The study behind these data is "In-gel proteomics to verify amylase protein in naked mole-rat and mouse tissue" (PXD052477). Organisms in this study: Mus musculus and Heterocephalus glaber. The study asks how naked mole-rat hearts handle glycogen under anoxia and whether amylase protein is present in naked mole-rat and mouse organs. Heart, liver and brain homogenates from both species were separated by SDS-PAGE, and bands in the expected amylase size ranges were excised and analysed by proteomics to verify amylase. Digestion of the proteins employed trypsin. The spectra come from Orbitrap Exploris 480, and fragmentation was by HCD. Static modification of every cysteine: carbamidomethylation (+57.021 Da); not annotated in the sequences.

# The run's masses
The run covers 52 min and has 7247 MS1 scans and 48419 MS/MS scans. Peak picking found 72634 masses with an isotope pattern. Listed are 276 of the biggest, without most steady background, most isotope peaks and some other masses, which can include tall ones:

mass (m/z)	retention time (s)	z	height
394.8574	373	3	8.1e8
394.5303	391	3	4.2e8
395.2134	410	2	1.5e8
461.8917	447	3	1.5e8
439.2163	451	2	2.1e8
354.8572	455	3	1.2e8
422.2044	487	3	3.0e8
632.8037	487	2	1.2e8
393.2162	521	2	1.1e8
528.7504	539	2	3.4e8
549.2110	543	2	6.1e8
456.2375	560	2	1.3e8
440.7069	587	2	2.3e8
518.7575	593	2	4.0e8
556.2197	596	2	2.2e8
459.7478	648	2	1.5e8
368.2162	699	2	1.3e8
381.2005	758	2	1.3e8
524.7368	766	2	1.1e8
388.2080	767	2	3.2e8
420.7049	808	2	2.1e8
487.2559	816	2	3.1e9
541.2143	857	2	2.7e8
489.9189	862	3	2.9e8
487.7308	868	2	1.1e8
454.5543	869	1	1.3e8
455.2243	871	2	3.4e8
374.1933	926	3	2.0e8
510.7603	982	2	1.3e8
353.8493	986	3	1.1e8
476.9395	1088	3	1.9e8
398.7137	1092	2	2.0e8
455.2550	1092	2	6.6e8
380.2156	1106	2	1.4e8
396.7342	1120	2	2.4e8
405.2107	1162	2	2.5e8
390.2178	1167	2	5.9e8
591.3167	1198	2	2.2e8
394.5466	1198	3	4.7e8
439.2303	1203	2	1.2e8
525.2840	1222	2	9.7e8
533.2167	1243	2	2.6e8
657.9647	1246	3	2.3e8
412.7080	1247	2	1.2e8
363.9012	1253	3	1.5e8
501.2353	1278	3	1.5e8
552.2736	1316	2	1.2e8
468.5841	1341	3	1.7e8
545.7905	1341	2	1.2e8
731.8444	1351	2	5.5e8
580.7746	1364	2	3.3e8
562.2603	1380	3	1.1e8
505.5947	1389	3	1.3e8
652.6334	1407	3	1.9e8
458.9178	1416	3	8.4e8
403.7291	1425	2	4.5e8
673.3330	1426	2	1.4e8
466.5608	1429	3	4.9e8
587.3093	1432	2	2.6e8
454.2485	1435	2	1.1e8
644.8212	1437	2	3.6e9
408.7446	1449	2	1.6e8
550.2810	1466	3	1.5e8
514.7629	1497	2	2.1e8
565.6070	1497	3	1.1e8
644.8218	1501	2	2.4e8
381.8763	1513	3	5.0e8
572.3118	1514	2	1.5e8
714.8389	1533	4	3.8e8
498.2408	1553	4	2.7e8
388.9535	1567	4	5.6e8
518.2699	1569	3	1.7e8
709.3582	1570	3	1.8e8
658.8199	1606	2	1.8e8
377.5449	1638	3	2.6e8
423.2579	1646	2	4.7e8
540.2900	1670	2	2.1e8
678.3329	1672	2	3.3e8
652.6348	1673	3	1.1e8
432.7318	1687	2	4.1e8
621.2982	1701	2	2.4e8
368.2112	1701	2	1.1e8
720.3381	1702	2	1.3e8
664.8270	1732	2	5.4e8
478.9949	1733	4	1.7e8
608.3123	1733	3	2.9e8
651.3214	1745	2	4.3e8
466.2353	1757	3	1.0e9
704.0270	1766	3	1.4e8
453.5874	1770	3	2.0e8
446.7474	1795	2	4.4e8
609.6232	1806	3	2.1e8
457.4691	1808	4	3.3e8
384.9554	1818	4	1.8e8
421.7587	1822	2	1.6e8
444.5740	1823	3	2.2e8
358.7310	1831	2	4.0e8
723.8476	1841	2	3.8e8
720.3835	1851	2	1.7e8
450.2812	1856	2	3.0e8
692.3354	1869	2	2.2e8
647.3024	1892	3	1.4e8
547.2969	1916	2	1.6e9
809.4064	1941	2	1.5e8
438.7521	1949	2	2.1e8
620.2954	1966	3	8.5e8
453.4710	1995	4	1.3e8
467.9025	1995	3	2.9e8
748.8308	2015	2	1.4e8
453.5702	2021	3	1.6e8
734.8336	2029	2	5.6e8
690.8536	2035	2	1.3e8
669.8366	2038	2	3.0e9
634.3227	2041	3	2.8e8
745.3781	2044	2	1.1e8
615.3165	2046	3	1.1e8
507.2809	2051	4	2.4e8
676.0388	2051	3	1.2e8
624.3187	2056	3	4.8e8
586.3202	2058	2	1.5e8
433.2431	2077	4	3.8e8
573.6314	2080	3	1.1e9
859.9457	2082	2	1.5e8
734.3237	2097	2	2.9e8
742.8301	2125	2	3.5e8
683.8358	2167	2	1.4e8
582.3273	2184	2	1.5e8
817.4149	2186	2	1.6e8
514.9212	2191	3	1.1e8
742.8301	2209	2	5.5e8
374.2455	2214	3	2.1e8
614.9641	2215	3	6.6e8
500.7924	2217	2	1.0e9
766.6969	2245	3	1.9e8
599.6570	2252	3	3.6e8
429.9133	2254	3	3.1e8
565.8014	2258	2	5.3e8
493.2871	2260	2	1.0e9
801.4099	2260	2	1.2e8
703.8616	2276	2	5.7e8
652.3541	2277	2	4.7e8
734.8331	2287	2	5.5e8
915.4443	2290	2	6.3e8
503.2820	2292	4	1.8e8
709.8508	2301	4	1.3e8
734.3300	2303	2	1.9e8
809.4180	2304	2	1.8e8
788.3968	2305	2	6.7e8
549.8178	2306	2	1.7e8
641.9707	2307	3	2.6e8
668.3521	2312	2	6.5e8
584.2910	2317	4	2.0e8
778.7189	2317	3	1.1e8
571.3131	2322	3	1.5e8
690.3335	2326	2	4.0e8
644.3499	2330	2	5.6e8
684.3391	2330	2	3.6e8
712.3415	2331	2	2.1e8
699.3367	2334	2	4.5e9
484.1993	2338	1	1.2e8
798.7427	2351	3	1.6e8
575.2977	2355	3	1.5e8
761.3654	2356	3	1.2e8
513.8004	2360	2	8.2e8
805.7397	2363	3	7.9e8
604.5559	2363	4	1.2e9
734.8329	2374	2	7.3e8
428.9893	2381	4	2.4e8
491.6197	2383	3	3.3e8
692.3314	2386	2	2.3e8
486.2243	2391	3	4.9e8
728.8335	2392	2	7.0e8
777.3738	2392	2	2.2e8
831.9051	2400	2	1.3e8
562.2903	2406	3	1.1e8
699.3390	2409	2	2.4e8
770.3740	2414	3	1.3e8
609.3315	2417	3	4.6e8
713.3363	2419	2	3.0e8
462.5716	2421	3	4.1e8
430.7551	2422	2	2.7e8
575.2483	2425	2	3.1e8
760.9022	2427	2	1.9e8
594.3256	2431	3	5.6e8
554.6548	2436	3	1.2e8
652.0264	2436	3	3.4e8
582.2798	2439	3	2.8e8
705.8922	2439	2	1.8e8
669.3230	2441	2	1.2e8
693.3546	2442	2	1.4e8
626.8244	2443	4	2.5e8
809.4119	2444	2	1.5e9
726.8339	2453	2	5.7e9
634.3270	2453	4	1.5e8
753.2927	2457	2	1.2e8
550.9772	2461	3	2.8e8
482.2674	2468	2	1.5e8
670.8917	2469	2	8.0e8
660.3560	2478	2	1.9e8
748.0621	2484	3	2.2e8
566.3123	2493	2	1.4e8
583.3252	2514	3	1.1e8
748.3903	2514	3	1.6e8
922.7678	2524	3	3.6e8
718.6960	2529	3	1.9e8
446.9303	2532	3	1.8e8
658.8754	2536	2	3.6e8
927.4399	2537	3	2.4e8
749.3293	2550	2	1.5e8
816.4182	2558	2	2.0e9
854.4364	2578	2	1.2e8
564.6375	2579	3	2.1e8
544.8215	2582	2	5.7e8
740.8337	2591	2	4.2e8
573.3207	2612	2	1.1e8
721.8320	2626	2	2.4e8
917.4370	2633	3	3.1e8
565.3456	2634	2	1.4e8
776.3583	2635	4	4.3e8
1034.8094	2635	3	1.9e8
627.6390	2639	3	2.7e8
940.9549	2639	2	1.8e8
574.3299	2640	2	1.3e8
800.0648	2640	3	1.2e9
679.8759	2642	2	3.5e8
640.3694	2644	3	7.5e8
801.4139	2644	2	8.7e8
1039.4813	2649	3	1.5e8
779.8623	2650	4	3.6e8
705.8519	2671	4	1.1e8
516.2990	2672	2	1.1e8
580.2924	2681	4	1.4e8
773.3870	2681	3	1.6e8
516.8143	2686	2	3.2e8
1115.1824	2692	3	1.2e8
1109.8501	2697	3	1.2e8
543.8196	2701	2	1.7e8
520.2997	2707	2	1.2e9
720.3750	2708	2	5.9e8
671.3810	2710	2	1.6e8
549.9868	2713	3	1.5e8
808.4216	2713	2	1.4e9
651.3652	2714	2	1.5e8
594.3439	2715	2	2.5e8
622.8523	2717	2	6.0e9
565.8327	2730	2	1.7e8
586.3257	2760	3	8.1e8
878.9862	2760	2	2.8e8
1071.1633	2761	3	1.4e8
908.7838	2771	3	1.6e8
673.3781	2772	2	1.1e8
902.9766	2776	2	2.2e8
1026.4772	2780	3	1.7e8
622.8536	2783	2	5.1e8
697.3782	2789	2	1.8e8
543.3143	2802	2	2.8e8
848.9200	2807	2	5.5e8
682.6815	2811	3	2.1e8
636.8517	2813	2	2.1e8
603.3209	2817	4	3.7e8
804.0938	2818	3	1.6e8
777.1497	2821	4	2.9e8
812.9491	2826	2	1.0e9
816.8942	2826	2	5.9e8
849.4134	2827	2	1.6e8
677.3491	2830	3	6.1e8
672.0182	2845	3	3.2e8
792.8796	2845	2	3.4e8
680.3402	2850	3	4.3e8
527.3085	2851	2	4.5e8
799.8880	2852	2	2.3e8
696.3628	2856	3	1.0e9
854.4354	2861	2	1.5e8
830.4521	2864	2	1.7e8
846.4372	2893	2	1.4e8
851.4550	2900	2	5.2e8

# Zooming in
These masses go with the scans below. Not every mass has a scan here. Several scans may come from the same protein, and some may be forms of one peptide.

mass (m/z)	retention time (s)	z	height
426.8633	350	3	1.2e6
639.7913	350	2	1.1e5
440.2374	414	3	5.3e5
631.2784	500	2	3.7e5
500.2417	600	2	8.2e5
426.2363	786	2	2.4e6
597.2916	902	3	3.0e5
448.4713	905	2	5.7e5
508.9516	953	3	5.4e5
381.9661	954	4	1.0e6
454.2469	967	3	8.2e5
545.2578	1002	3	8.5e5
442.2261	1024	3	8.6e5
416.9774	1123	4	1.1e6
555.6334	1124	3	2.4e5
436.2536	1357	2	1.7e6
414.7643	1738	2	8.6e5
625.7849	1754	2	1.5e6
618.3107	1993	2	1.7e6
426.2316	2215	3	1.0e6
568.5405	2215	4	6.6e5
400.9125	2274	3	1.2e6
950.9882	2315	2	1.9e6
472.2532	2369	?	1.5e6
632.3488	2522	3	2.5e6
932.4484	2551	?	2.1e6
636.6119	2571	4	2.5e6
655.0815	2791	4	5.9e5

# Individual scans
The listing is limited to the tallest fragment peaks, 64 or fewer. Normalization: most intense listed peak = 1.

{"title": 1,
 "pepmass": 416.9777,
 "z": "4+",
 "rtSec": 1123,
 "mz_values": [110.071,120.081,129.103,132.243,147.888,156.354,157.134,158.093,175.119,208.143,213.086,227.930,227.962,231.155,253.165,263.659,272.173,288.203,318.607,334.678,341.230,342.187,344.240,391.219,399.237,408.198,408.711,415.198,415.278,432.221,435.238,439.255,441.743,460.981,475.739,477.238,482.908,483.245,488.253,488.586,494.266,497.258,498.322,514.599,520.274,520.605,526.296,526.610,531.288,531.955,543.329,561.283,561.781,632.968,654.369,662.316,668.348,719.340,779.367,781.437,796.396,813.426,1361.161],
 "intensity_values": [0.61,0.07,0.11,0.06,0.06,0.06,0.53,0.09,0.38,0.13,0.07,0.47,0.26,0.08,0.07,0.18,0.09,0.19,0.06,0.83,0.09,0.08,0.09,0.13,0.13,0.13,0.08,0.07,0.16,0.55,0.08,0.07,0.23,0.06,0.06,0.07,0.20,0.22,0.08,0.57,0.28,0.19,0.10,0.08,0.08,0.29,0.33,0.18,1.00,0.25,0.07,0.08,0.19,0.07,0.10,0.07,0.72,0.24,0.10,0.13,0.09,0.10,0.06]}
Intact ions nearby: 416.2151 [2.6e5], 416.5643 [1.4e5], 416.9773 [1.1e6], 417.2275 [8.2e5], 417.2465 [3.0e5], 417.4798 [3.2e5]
Marked peaks: imm H (110.071); a2 (157.134); y1-NH3 (158.093); y1 (175.119); b5^2 (263.659); y5^2 (334.678); b3 (341.230); RGQ internal (342.187); y6^2 (391.219); y3-NH3 (415.198); y3 (432.221); y7^2 (441.743); y12^3 (494.266); y8-H2O^2 (497.258); y4 (531.288); y13^3 (531.955); y9-H2O^2 (561.283); y9-NH3^2 (561.781); b6 (654.369); y5 (668.348); y6 (781.437)
Candidate sequences:
- AIRGQQETLHVQER (0.99)
Protein: Mitochondrial adenyl nucleotide antiporter SLC25A23 (Slc25a23, Q6GQS1, Mus musculus)

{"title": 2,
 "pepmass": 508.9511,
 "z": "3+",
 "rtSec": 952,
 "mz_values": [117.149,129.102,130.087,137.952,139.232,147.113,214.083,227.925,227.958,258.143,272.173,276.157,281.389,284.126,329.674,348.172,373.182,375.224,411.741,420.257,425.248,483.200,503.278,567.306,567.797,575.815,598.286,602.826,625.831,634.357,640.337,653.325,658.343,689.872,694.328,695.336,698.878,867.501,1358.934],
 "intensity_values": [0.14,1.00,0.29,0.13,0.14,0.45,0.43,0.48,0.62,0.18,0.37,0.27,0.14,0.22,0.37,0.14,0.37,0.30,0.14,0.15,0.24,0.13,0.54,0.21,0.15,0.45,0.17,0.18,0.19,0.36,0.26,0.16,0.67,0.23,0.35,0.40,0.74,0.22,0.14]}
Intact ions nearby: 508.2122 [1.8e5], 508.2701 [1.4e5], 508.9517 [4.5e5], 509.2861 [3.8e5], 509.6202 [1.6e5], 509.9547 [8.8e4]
Marked peaks: y1-H2O (129.102); y1-NH3 (130.087); y1 (147.113); b2 (258.143); y2 (276.157); PAD internal (284.126); y6^2 (329.674); y3 (375.224); b7-H2O^2 (425.248); prec-NH3^3 (503.278); b10-NH3^2 (567.306); b10^2 (575.815); y11-NH3^2 (625.831); y11^2 (634.357); b5 (640.337); y6 (658.343); b12^2 (689.872); y12^2 (698.878); b7 (867.501)
Candidate sequences:
- KEERPKVPADVEK (0.99)
Protein: Sorting nexin-30 (Snx30, Q8CE50, Mus musculus)

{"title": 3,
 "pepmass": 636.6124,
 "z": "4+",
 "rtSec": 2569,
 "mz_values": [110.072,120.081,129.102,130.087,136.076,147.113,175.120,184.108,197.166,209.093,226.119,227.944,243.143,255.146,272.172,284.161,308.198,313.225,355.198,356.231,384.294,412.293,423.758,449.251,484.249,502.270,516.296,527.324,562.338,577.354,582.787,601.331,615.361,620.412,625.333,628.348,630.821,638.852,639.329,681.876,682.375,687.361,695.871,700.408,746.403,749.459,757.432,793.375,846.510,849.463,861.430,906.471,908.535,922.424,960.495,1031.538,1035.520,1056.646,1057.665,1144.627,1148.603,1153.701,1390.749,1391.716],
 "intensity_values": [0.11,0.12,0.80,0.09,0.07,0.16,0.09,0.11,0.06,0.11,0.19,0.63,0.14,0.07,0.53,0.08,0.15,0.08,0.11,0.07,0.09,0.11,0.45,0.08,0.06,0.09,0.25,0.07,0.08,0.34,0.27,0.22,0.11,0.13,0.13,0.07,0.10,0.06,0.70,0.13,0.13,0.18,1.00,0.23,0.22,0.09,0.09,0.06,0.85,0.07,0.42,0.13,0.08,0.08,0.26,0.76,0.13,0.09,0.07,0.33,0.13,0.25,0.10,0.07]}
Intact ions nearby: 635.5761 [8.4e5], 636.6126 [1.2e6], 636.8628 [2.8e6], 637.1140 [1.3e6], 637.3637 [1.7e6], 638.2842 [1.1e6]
Marked peaks: imm H (110.072); imm F (120.081); y1-H2O (129.102); y1-NH3 (130.087); y1 (147.113); b2-NH3 (226.119); b2 (243.143); IPP internal (308.198); PEK internal (355.198); b3 (356.231); y7^2 (423.758); PTHL internal (449.251); PEKF internal (502.270); PTHLI internal (562.338); y10^2 (577.354); b10^2 (582.787); PEKFV internal (601.331); y5 (620.412); b11-NH3^2 (630.821); b11^2 (639.329); b12-NH3^2 (687.361); b12^2 (695.871); PEKFVV internal (700.408); y6 (749.459); y7 (846.510); b15^2 (849.463); y9 (1056.646); y10 (1153.701)
Candidate sequences:
- NKLEESQPTHLIPPLPEKFVVK (0.90)
Protein: Sorting nexin-30 (Snx30, Q8CE50, Mus musculus)

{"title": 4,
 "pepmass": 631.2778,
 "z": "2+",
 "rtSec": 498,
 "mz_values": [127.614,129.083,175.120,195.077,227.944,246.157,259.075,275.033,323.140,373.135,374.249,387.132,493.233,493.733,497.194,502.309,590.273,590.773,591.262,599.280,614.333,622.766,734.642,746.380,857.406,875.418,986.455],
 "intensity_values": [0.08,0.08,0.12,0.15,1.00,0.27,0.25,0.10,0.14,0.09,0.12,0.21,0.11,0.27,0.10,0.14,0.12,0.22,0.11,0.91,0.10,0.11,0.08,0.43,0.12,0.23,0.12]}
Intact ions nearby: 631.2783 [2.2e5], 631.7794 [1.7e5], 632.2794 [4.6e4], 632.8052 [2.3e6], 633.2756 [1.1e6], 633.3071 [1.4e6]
Marked peaks: y1 (175.120); b2-CH4SO (195.077); y2 (246.157); b2 (259.075); QED internal (373.135); y3 (374.249); b3 (387.132); y8-H2O^2 (493.233); y8-NH3^2 (493.733); y4 (502.309); prec-CH4SO^2 (599.280); y5-NH3 (614.333); prec-NH3^2 (622.766); y6 (746.380); y7-H2O (857.406); y7 (875.418); y8-NH3 (986.455)
Candidate sequences:
- [Gln->pyro-Glu]-QM[Oxidation]QEDEQKAR (0.99)
Protein: Paralemmin-1 (Palm, Q9Z0P4, Mus musculus)

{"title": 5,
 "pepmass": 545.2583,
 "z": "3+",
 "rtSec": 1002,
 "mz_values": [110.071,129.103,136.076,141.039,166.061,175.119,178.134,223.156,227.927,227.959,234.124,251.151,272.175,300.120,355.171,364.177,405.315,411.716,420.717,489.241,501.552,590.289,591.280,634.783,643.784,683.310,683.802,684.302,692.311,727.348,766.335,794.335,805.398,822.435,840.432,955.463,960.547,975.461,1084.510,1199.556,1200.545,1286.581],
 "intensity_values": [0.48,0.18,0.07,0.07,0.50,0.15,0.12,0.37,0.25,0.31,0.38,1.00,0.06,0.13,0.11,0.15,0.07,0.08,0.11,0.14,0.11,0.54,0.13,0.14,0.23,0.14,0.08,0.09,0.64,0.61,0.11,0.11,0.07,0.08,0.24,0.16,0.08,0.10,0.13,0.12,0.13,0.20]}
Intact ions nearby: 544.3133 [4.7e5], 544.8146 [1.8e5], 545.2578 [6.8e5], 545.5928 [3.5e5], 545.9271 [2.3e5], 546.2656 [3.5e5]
Marked peaks: imm H (110.071); y1 (175.119); a2 (223.156); b2 (251.151); PSD internal (300.120); y6-H2O^2 (355.171); y6^2 (364.177); y7-H2O^2 (411.716); y7^2 (420.717); y4 (489.241); y5 (590.289); y11-H2O^2 (634.783); y11^2 (643.784); y12-H2O^2 (683.310); y12-NH3^2 (683.802); y12-NH3^2+i (684.302); y12^2 (692.311); y6 (727.348); a7 (766.335); b7 (794.335); y7 (840.432); y8 (955.463); y9 (1084.510)
Candidate sequences:
- LHPSDEDIHTANER (0.99)
Protein: Argininosuccinate lyase (ASL, A0A0N8ESY0, Heterocephalus glaber)

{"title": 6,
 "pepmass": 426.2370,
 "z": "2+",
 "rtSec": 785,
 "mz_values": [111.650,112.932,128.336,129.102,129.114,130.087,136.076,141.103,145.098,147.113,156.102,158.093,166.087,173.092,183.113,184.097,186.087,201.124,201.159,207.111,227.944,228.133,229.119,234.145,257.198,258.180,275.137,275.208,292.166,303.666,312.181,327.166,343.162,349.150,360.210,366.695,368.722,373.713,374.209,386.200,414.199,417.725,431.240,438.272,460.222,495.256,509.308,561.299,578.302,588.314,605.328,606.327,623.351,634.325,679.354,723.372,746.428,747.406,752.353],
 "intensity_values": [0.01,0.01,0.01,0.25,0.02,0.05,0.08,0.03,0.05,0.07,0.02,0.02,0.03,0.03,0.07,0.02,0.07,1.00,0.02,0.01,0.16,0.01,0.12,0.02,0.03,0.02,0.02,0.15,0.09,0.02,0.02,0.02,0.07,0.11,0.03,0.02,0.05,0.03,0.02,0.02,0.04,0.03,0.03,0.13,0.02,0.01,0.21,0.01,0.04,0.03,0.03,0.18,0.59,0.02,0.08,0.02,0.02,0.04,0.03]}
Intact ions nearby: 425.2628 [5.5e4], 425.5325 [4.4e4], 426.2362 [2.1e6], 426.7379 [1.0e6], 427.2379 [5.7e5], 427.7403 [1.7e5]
Marked peaks: y1-H2O (129.102); y1-NH3 (130.087); imm Y (136.076); y1 (147.113); NA-CO internal (158.093); NA internal (186.087); a2 (201.124); LN internal (228.133); b2 (229.119); y2-H2O (257.198); y2-NH3 (258.180); y2 (275.208); YK internal (292.166); y5-NH3^2 (303.666); y5^2 (312.181); b3 (343.162); NAY internal (349.150); y6-NH3^2 (360.210); y6^2 (368.722); b4 (414.199); prec-NH3^2 (417.725); y3 (438.272); y4 (509.308); y5-NH3 (606.327); y5 (623.351)
Candidate sequences:
- DLNAYKK (0.99)
Protein: Sorting nexin-30 (Snx30, Q8CE50, Mus musculus)

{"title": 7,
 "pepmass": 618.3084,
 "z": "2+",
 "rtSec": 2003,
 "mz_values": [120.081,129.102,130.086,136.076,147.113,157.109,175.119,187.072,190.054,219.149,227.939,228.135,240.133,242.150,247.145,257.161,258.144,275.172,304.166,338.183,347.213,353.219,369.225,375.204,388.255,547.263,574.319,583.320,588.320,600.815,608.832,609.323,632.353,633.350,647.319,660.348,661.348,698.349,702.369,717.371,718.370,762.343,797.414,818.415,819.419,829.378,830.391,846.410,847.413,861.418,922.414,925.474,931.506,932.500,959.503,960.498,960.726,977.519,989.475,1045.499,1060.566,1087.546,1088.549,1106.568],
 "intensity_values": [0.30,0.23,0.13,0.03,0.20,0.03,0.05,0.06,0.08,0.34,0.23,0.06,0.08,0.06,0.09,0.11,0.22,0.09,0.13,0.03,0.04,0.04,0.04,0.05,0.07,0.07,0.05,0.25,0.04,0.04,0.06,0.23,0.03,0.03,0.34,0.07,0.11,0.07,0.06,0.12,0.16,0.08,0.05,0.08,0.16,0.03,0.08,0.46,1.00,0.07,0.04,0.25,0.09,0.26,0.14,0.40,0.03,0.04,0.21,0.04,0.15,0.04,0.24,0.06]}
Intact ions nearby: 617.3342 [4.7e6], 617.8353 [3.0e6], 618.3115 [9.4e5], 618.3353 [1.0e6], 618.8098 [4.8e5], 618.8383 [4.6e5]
Marked peaks: imm F (120.081); y1-H2O (157.109); y1 (175.119); a2 (219.149); VGA internal (228.135); b2 (247.145); b3 (304.166); b4 (375.204); y5-CH4SO (583.320); y5 (647.319); y6-CH4SO (698.349); y6 (762.343); y7-CH4SO (797.414); y7 (861.418); y9-CH4SO (925.474); y9 (989.475); y10 (1088.549)
Candidate sequences:
- FVGAVDPVM[Oxidation]ER (0.99)
Protein: Argininosuccinate lyase (ASL, A0A0N8ESY0, Heterocephalus glaber)
Probable co-eluting peptide: RNEFLGELQK (2+), giving y1 (147.113); y2 (275.172); y3 (388.255); b4 (547.263); y5 (574.319); b5 (660.348); b6 (717.371); b7 (846.410); b8 (959.503)

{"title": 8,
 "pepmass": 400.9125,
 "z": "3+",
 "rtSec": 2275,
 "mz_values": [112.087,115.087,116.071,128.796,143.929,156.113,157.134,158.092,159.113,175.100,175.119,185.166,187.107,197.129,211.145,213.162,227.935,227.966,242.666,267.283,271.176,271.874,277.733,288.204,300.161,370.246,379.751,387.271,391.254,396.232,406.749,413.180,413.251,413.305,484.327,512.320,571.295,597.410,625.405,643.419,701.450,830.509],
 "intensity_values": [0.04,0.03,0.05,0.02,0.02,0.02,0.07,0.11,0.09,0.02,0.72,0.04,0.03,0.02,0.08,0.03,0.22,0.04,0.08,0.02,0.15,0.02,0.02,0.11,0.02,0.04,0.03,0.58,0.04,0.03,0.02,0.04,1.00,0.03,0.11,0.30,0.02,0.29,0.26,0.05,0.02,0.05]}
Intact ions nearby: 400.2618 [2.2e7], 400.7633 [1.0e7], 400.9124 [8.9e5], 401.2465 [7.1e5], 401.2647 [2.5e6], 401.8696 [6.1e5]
Marked peaks: -
Candidate sequences: no reliable match

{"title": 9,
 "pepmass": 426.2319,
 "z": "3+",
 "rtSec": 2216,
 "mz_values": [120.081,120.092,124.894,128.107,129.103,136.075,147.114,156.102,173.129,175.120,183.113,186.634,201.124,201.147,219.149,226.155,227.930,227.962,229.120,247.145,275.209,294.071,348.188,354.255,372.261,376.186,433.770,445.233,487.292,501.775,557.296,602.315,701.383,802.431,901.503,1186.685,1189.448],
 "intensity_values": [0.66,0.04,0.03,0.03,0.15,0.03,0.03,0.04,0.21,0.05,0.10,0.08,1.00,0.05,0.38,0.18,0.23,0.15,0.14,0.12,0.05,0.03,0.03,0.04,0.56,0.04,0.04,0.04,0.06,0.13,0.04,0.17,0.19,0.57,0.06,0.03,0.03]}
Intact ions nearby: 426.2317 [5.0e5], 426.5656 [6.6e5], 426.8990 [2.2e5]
Marked peaks: imm F (120.081); y1-H2O (129.103); y1 (147.114); y3^2 (186.634); a2 (201.124); FV-CO internal (219.149); PK internal (226.155); b2 (229.120); FV internal (247.145); y2 (275.209); a3 (348.188); y3 (372.261); b3 (376.186); y4 (487.292); y5 (602.315); y6 (701.383); y7 (802.431); y8 (901.503)
Candidate sequences:
- DLFVTVDDPKK (0.99)
Protein: Sorting nexin-30 (Snx30, Q8CE50, Mus musculus)

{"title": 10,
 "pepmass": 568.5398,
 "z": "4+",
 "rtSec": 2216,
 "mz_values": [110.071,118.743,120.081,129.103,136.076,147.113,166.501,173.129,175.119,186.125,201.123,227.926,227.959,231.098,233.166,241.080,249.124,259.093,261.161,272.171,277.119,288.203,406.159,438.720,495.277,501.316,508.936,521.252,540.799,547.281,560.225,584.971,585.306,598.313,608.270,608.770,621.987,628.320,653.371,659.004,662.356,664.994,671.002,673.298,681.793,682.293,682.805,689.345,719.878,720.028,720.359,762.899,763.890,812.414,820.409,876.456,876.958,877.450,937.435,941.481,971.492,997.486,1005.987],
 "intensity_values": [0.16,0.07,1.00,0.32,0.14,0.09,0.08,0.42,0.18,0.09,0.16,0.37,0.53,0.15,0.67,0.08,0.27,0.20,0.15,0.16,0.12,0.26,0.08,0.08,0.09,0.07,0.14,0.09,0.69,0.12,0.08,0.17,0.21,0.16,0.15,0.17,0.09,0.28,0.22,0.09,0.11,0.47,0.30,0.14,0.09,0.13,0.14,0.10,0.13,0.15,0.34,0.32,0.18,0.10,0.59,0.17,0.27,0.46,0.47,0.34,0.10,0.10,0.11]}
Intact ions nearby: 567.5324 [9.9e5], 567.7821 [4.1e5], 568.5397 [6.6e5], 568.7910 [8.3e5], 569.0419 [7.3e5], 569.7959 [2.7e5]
Marked peaks: imm H (110.071); imm F (120.081); y1 (175.119); EE-CO internal (231.098); a2 (233.166); EE-H2O internal (241.080); FE-CO internal (249.124); EE internal (259.093); b2 (261.161); FE internal (277.119); y2 (288.203); FEE internal (406.159); y13^3 (508.936); y9^2 (540.799); y14^3 (547.281); y15^3 (584.971); y15^3+i (585.306); y10^2 (598.313); y5 (653.371); y11^2 (662.356); y17^3 (671.002); y18^3 (720.028); y18^3+i (720.359); y13^2 (762.899); y14^2 (820.409); y15^2 (876.958); y16^2 (941.481); y17-NH3^2 (997.486); y17^2 (1005.987)
Candidate sequences:
- LFEELDSNKDGRVDVHELR (0.99)
Protein: Mitochondrial adenyl nucleotide antiporter SLC25A23 (Slc25a23, Q6GQS1, Mus musculus)

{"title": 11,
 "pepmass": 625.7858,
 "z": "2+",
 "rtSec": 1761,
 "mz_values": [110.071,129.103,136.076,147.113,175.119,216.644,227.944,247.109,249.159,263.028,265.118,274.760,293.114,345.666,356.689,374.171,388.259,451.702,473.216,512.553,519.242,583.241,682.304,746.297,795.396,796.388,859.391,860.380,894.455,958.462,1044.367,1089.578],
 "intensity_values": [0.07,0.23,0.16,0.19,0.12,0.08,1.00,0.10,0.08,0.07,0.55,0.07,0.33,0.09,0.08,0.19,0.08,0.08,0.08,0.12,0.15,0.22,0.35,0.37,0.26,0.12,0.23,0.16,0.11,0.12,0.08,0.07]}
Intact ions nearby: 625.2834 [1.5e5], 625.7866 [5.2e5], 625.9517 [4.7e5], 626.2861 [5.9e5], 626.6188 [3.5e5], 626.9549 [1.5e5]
Marked peaks: y1-H2O (129.103); imm Y (136.076); y1 (147.113); a2 (265.118); b2 (293.114); b3-H2O (374.171); y5-CH4SO (519.242); y5 (583.241); y6-CH4SO (682.304); y6 (746.297); y7-CH4SO (795.396); y7 (859.391); y8-CH4SO (894.455); y8 (958.462)
Candidate sequences:
- EYVLYSDSM[Oxidation]K (0.99)
Protein: Sorting nexin-30 (Snx30, Q8CE50, Mus musculus)

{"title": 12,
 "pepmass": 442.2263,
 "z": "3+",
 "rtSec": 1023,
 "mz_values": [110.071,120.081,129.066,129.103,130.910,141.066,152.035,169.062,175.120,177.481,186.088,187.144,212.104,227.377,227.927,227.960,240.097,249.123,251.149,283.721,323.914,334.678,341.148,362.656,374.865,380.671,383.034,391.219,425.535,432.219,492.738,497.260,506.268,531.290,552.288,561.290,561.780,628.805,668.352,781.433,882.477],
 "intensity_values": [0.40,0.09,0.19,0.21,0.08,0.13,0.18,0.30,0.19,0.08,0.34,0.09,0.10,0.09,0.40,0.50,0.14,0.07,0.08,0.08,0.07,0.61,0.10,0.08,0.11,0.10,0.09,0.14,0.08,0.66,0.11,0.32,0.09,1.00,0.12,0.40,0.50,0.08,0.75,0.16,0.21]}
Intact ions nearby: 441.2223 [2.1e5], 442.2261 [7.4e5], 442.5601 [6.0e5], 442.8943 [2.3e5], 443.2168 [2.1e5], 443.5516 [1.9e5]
Relative to scan 1, the neutral mass is about 340.22 Da lighter. Shared peaks include scan 1's y1, y3, y4, y5, y5^2, y6 and y6^2.
Marked peaks: imm H (110.071); b2-NH3 (169.062); y1 (175.120); b2 (186.088); LH internal (251.149); y5^2 (334.678); y6^2 (391.219); y3 (432.219); y8-H2O^2 (497.260); y8^2 (506.268); y4 (531.290); y9-H2O^2 (561.290); y9-NH3^2 (561.780); y5 (668.352); y6 (781.433); y7 (882.477)
Candidate sequences:
- GQQETLHVQER (0.99)
Protein: Mitochondrial adenyl nucleotide antiporter SLC25A23 (Slc25a23, Q6GQS1, Mus musculus)

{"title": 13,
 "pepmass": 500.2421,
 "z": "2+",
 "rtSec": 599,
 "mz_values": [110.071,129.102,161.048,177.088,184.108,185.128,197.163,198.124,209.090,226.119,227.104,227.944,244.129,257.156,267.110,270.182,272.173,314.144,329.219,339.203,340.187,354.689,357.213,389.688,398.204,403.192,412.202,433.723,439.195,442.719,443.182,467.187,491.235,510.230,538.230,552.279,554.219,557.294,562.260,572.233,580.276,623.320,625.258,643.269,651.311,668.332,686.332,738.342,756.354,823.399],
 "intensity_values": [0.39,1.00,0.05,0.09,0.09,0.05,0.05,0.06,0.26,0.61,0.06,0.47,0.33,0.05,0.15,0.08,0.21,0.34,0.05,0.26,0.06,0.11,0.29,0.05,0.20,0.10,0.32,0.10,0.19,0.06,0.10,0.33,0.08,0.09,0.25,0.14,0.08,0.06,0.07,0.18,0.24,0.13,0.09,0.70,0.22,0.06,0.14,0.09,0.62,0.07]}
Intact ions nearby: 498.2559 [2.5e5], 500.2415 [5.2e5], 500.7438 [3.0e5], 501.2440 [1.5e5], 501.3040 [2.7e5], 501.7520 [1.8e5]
Marked peaks: imm H (110.071); y2 (177.088); LA internal (185.128); b2-H2O (226.119); b2-NH3 (227.104); b2 (244.129); EH internal (267.110); y3 (314.144); a3 (329.219); b3-H2O (339.203); b3-NH3 (340.187); b3 (357.213); b7-H2O^2 (403.192); b7^2 (412.202); y8-H2O^2 (433.723); AEEH internal (467.187); prec-H2O^2 (491.235); y5-H2O (554.219); b5 (557.294); y5 (572.233); y6-H2O (625.258); y6 (643.269); b6-H2O (668.332); b6 (686.332); y7-H2O (738.342); y7 (756.354); b7 (823.399)
Candidate sequences:
- DKLAEEHAS (0.99)
Protein: ATP synthase subunit beta (Atp5b, G5BB67, Heterocephalus glaber)

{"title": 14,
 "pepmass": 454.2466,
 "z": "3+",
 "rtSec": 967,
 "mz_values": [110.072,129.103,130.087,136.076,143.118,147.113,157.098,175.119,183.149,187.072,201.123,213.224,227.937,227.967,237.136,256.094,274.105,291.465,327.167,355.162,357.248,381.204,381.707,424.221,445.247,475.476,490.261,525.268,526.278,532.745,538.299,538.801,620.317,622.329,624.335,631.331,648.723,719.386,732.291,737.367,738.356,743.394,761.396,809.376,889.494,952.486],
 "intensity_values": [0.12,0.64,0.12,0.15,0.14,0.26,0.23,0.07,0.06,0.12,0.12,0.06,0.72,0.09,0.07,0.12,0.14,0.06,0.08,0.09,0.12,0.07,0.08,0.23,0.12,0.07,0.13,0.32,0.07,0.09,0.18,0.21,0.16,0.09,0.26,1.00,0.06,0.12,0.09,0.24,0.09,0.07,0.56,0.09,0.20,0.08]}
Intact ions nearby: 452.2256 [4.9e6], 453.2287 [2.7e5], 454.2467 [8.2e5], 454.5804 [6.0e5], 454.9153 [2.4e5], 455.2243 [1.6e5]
Marked peaks: imm H (110.072); a2 (129.103); y1-NH3 (130.087); imm Y (136.076); y1 (147.113); b2 (157.098); GE internal (187.072); VT internal (201.123); HV internal (237.136); GES-H2O internal (256.094); GES internal (274.105); b4-H2O (355.162); y7^2 (381.204); y4 (424.221); y8^2 (445.247); y5 (525.268); b11^2 (526.278); y10^2 (538.299); y10^2+i (538.801); y12-H2O^2 (622.329); y6 (624.335); y12^2 (631.331); b7-H2O (719.386); y7-H2O (743.394); y7 (761.396); y8 (889.494)
Candidate sequences:
- VGESVKHVTGGYK (0.99)
Protein: Sorting nexin-30 (Snx30, Q8CE50, Mus musculus)

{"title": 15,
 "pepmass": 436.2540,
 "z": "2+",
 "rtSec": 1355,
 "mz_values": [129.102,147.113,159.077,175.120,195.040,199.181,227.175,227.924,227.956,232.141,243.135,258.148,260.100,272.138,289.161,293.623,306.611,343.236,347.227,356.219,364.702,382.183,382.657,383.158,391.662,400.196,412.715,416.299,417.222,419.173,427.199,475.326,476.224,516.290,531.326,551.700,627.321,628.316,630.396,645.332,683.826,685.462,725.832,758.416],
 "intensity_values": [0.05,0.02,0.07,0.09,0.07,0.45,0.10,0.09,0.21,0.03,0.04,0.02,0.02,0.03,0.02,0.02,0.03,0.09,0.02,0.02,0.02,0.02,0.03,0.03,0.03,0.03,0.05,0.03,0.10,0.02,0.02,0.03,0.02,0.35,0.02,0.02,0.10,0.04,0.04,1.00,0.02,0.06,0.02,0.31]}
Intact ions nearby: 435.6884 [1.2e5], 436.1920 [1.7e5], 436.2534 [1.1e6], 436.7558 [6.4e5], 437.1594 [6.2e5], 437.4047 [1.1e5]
Marked peaks: y1 (175.120); a2 (199.181); b2 (227.175); LE internal (243.135); y2-NH3 (272.138); y2 (289.161); b3 (356.219); y3-NH3 (400.196); y3 (417.222); y4 (516.290); y5-H2O (627.321); y5 (645.332); y6 (758.416)
Candidate sequences:
- LLEVQNR (0.99)
Protein: Argininosuccinate lyase (ASL, A0A0N8ESY0, Heterocephalus glaber)

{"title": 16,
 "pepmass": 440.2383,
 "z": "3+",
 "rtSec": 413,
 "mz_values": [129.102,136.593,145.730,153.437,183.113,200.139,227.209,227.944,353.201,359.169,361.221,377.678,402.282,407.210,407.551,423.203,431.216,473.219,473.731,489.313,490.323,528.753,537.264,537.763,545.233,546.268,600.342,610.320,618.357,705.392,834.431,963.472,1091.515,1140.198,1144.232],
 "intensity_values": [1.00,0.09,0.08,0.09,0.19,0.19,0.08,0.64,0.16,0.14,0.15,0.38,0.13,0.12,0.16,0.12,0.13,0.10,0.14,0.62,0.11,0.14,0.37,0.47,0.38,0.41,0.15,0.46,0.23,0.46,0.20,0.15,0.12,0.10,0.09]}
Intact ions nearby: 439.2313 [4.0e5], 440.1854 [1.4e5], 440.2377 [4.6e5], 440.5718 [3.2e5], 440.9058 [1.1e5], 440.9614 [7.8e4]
Marked peaks: y1-H2O (129.102); y6^2 (353.201); y3 (402.282); y8-NH3^2 (473.731); y4 (489.313); y9-H2O^2 (537.264); y9-NH3^2 (537.763); y9^2 (546.268); y5-H2O (600.342); y10^2 (610.320); y5 (618.357); y6 (705.392); y7 (834.431); y8 (963.472); y9 (1091.515)
Candidate sequences:
- VKQEESESVRK (0.99)
Protein: Platelet-activating factor acetylhydrolase (Pla2g7, Q60963, Mus musculus)

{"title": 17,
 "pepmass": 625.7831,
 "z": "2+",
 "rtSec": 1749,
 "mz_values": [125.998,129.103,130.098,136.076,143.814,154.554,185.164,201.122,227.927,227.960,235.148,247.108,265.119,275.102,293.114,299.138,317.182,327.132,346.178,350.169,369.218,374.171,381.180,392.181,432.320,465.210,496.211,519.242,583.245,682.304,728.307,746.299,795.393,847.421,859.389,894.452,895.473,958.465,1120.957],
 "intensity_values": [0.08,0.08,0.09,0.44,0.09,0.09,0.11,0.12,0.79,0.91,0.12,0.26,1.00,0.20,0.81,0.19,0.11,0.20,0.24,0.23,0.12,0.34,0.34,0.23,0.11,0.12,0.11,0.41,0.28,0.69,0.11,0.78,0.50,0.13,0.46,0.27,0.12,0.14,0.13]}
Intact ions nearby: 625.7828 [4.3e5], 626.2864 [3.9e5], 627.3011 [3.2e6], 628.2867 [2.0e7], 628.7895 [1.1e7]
Same precursor as scan 11 and at about the same time. The peaks in common include that scan's b2, y5, y6, y7 and y8.
Marked peaks: y1-H2O (129.103); imm Y (136.076); a2 (265.119); b2-H2O (275.102); b2 (293.114); y3-CH4SO (317.182); b3-H2O (374.171); y3 (381.180); b3 (392.181); y4 (496.211); y5-CH4SO (519.242); y5 (583.245); y6-CH4SO (682.304); y6-H2O (728.307); y6 (746.299); y7-CH4SO (795.393); y7 (859.389); y8-CH4SO (894.452); y8 (958.465)
Candidate sequences:
- EYVLYSDSM[Oxidation]K (0.99)
Protein: Sorting nexin-30 (Snx30, Q8CE50, Mus musculus)

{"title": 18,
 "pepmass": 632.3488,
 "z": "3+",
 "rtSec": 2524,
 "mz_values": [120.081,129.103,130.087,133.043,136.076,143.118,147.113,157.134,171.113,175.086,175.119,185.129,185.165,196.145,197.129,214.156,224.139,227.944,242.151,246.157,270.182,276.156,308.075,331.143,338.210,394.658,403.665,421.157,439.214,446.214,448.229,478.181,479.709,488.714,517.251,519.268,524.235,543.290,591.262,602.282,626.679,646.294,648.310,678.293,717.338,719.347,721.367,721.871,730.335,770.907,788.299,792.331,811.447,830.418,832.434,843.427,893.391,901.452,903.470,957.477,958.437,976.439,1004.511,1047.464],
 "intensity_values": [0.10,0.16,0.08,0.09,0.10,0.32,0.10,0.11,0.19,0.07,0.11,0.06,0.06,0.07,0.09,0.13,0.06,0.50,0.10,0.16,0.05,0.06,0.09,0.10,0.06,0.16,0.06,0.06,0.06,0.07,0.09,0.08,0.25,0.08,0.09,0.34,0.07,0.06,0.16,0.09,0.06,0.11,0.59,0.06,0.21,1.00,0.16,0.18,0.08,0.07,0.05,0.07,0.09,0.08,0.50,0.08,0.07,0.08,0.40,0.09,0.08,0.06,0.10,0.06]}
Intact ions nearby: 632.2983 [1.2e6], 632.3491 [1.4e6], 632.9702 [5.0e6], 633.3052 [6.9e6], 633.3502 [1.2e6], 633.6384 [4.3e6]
Marked peaks: y1-H2O (129.103); y1-NH3 (130.087); imm Y (136.076); y1 (147.113); a2 (214.156); b2-H2O (224.139); b2 (242.151); y2 (276.156); b3-NH3 (338.210); y3 (439.214); y8^2 (543.290); y4 (602.282); prec-NH3^3 (626.679); y12^2 (721.367); y12^2+i (721.871); y5 (730.335); y13^2 (770.907); y6 (843.427); y7 (957.477)
Candidate sequences:
- QLLVGLADKNIQYYEK (0.99)
Protein: Sorting nexin-30 (Snx30, Q8CE50, Mus musculus)

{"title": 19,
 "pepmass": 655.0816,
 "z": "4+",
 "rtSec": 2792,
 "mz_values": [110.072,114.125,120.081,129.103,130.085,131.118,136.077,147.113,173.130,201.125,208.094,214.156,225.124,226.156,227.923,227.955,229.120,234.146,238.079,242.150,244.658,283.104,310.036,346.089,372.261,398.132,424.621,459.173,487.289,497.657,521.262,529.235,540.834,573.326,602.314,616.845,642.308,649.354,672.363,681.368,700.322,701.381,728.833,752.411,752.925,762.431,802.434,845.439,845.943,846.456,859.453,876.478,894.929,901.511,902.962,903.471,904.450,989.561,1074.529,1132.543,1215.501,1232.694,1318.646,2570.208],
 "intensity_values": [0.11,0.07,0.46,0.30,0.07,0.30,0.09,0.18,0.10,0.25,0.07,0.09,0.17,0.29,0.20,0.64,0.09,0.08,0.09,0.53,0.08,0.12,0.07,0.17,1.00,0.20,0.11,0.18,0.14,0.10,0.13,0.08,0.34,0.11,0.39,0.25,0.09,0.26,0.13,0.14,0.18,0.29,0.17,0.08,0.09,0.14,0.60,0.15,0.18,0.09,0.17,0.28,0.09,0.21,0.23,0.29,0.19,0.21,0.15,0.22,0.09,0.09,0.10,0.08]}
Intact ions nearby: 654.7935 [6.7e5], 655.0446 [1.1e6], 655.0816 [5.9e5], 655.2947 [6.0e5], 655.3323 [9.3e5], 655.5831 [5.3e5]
Relative to scan 9, this peptide measures about 1340.62 Da heavier. The peaks in common include that scan's y1, y3, y4, y5, y6, y7 and y8.
Marked peaks: imm F (120.081); y1-H2O (129.103); y1-NH3 (130.085); y1 (147.113); VT-CO internal (173.130); VT internal (201.125); a2 (214.156); b2-NH3 (225.124); PK internal (226.156); LD internal (229.120); b2 (242.150); DDD internal (346.089); y3 (372.261); LDDD internal (459.173); y4 (487.289); y5 (602.314); b6 (700.322); y6 (701.381); b13^2 (728.833); y13^2 (752.411); y7 (802.434); y15^2 (845.439); y15^2+i (845.943); y8 (901.511); y16^2 (902.962); y16^2+i (903.471); y19^2 (1074.529)
Candidate sequences:
- LQLDDDIDGEARDLFVTVDDPKK (0.99)
Protein: Sorting nexin-30 (Snx30, Q8CE50, Mus musculus)

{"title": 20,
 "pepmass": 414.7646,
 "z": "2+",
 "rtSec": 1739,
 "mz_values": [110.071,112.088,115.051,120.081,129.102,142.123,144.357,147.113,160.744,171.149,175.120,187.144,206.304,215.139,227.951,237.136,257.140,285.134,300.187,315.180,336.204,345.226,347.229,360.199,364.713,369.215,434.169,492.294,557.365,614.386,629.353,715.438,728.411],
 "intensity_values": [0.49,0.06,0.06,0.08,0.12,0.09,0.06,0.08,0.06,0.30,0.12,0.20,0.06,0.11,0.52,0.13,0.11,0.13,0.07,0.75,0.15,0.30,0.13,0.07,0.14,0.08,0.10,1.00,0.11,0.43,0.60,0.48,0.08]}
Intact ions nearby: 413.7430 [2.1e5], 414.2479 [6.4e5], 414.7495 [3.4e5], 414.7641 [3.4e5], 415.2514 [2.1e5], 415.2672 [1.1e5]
Marked peaks: y1-H2O (129.102); y1 (147.113); a2 (187.144); b2 (215.139); y3 (347.229); b4 (369.215); y5 (557.365); y6 (614.386); y7 (715.438)
Candidate sequences:
- ITGPITVK (0.99)
Protein: Noelin-3 (Olfm3, P63056, Mus musculus)
Probable co-eluting peptide: VVHFLGR (2+), giving y1 (175.120); b3 (336.204); y3 (345.226); y4 (492.294); y5 (629.353)

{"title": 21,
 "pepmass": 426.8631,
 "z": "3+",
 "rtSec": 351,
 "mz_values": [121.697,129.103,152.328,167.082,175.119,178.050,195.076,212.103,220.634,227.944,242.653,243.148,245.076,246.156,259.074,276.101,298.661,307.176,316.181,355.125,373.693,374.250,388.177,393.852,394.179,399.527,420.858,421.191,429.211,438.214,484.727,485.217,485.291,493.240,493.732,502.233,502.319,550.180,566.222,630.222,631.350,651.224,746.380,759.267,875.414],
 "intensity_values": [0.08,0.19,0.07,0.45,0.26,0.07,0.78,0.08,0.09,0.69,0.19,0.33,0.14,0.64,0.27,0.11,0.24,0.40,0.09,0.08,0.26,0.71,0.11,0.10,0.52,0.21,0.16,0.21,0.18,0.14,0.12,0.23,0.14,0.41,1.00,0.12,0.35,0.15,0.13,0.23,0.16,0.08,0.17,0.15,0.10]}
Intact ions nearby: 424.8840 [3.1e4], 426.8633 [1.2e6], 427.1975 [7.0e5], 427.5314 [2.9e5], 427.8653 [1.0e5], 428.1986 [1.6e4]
Compared with scan 4, this peptide measures about 17.03 Da heavier. Shared peaks include that scan's y1, y2, y3, y6 and y7. Shifted by that mass: scan 4's b2 to 276.101.
Marked peaks: y1 (175.119); b2-CH4SO (212.103); y4-NH3^2 (243.148); ED internal (245.076); y2 (246.156); b2-NH3 (259.074); b2 (276.101); y5-H2O^2 (307.176); y5^2 (316.181); y6^2 (373.693); y3 (374.250); prec-H2O^3 (420.858); prec-NH3^3 (421.191); y7-H2O^2 (429.211); y7^2 (438.214); y4-NH3 (485.291); y8-H2O^2 (493.240); y8-NH3^2 (493.732); b5-H2O (630.222); y5 (631.350); y6 (746.380); b6-H2O (759.267); y7 (875.414)
Candidate sequences:
- QM[Oxidation]QEDEQKAR (0.99)
Protein: Paralemmin-1 (Palm, Q9Z0P4, Mus musculus)

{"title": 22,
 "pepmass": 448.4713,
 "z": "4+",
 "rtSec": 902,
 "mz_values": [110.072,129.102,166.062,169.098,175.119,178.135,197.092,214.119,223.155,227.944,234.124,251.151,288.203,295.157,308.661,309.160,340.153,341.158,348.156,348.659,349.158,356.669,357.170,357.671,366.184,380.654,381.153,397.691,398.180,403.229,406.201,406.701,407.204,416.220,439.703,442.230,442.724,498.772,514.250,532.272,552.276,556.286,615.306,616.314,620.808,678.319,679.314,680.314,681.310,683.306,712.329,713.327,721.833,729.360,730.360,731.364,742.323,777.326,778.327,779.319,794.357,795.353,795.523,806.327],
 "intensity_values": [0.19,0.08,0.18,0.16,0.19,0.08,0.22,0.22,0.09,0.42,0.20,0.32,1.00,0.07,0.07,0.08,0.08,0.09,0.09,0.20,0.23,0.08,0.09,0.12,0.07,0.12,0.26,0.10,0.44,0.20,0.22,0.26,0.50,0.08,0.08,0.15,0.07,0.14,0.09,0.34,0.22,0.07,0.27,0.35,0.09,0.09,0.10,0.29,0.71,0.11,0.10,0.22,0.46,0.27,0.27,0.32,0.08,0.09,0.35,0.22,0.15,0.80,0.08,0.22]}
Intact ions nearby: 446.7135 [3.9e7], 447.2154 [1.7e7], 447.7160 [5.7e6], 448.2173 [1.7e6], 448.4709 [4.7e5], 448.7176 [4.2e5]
Marked peaks: imm H (110.072); y1 (175.119); a2 (223.155); b2 (251.151); y7^3 (295.157); b6^2 (340.153); y7^2 (442.230); y8^2 (498.772); y9^2 (556.286); y10^2 (620.808); y11^2 (678.319); b6 (679.314); b6+i (680.314); y12-NH3^2 (713.327); y12^2 (721.833); y6-NH3 (729.360); y6-NH3+i (730.360)
Candidate sequences:
- LHPSDEDIHTANERR selected as M+1 (0.99)
Protein: Argininosuccinate lyase (ASL, A0A0N8ESY0, Heterocephalus glaber)

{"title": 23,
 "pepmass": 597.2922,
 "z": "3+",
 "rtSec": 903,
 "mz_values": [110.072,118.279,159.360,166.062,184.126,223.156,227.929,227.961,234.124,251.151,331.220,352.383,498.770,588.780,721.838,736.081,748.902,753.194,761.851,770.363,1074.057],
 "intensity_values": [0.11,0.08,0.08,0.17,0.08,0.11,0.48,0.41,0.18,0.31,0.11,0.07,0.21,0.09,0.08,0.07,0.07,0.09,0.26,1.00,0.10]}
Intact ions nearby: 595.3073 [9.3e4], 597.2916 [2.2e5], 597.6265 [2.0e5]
Relative to scan 5, the neutral mass is about 156.10 Da heavier. Shared peaks include scan 5's b2. Shifted by that mass, divided by the ion's charge: that scan's y1 to 331.220 (y2 here), y7^2 to 498.770 (y8^2 here), y11^2 to 721.838 (y12^2 here), y12^2 to 770.363 (y13^2 here).
Marked peaks: imm H (110.072); a2 (223.156); b2 (251.151); y2 (331.220); y8^2 (498.770); y12^2 (721.838); y13-NH3^2 (761.851); y13^2 (770.363)
Candidate sequences:
- LHPSDEDIHTANERR (0.90)
Protein: Argininosuccinate lyase (ASL, A0A0N8ESY0, Heterocephalus glaber)

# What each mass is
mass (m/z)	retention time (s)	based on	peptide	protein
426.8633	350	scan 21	QM[Oxidation]QEDEQKAR	Palm
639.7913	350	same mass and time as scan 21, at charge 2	QM[Oxidation]QEDEQKAR	Palm
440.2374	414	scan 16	VKQEESESVRK	Pla2g7
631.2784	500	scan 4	[Gln->pyro-Glu]-QM[Oxidation]QEDEQKAR	Palm
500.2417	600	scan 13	DKLAEEHAS	Atp5b
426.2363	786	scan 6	DLNAYKK	Snx30
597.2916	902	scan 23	LHPSDEDIHTANERR	ASL
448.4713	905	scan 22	LHPSDEDIHTANERR selected as M+1	ASL
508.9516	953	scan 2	KEERPKVPADVEK	Snx30
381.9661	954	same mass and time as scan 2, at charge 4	KEERPKVPADVEK	Snx30
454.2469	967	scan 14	VGESVKHVTGGYK	Snx30
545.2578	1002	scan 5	LHPSDEDIHTANER	ASL
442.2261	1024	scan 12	GQQETLHVQER	Slc25a23
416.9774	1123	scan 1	AIRGQQETLHVQER	Slc25a23
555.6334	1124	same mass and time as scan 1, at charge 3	AIRGQQETLHVQER	Slc25a23
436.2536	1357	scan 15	LLEVQNR	ASL
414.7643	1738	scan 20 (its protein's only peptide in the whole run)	ITGPITVK	Olfm3 (rests on one peptide)
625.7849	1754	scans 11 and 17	EYVLYSDSM[Oxidation]K	Snx30
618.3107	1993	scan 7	FVGAVDPVM[Oxidation]ER	ASL
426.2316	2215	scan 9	DLFVTVDDPKK	Snx30
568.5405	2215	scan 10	LFEELDSNKDGRVDVHELR	Slc25a23
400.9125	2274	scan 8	unlabelled	-
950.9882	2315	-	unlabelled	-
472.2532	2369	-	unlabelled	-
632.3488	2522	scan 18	QLLVGLADKNIQYYEK	Snx30
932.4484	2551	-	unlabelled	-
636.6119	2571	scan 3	NKLEESQPTHLIPPLPEKFVVK	Snx30
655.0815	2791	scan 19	LQLDDDIDGEARDLFVTVDDPKK	Snx30

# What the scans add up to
- Scans 1, 10 and 12: 3 peptides of Mitochondrial adenyl nucleotide antiporter SLC25A23 (Slc25a23, Q6GQS1, Mus musculus). These scans cover residues 17-35 and 268-281 of its 467 residues.
- Scans 2, 3, 6, 9, 11, 14, 17, 18 and 19: 8 peptides of Sorting nexin-30 (Snx30, Q8CE50, Mus musculus). These scans cover residues 78-100, 141-162, 207-213, 222-234, 329-338, 362-374 and 403-418 of its 437 residues.
- Scans 5, 7, 15, 22 and 23: 4 peptides of Argininosuccinate lyase (ASL, A0A0N8ESY0, Heterocephalus glaber). These scans cover residues 13-23, 81-95 and 187-193 of its 472 residues.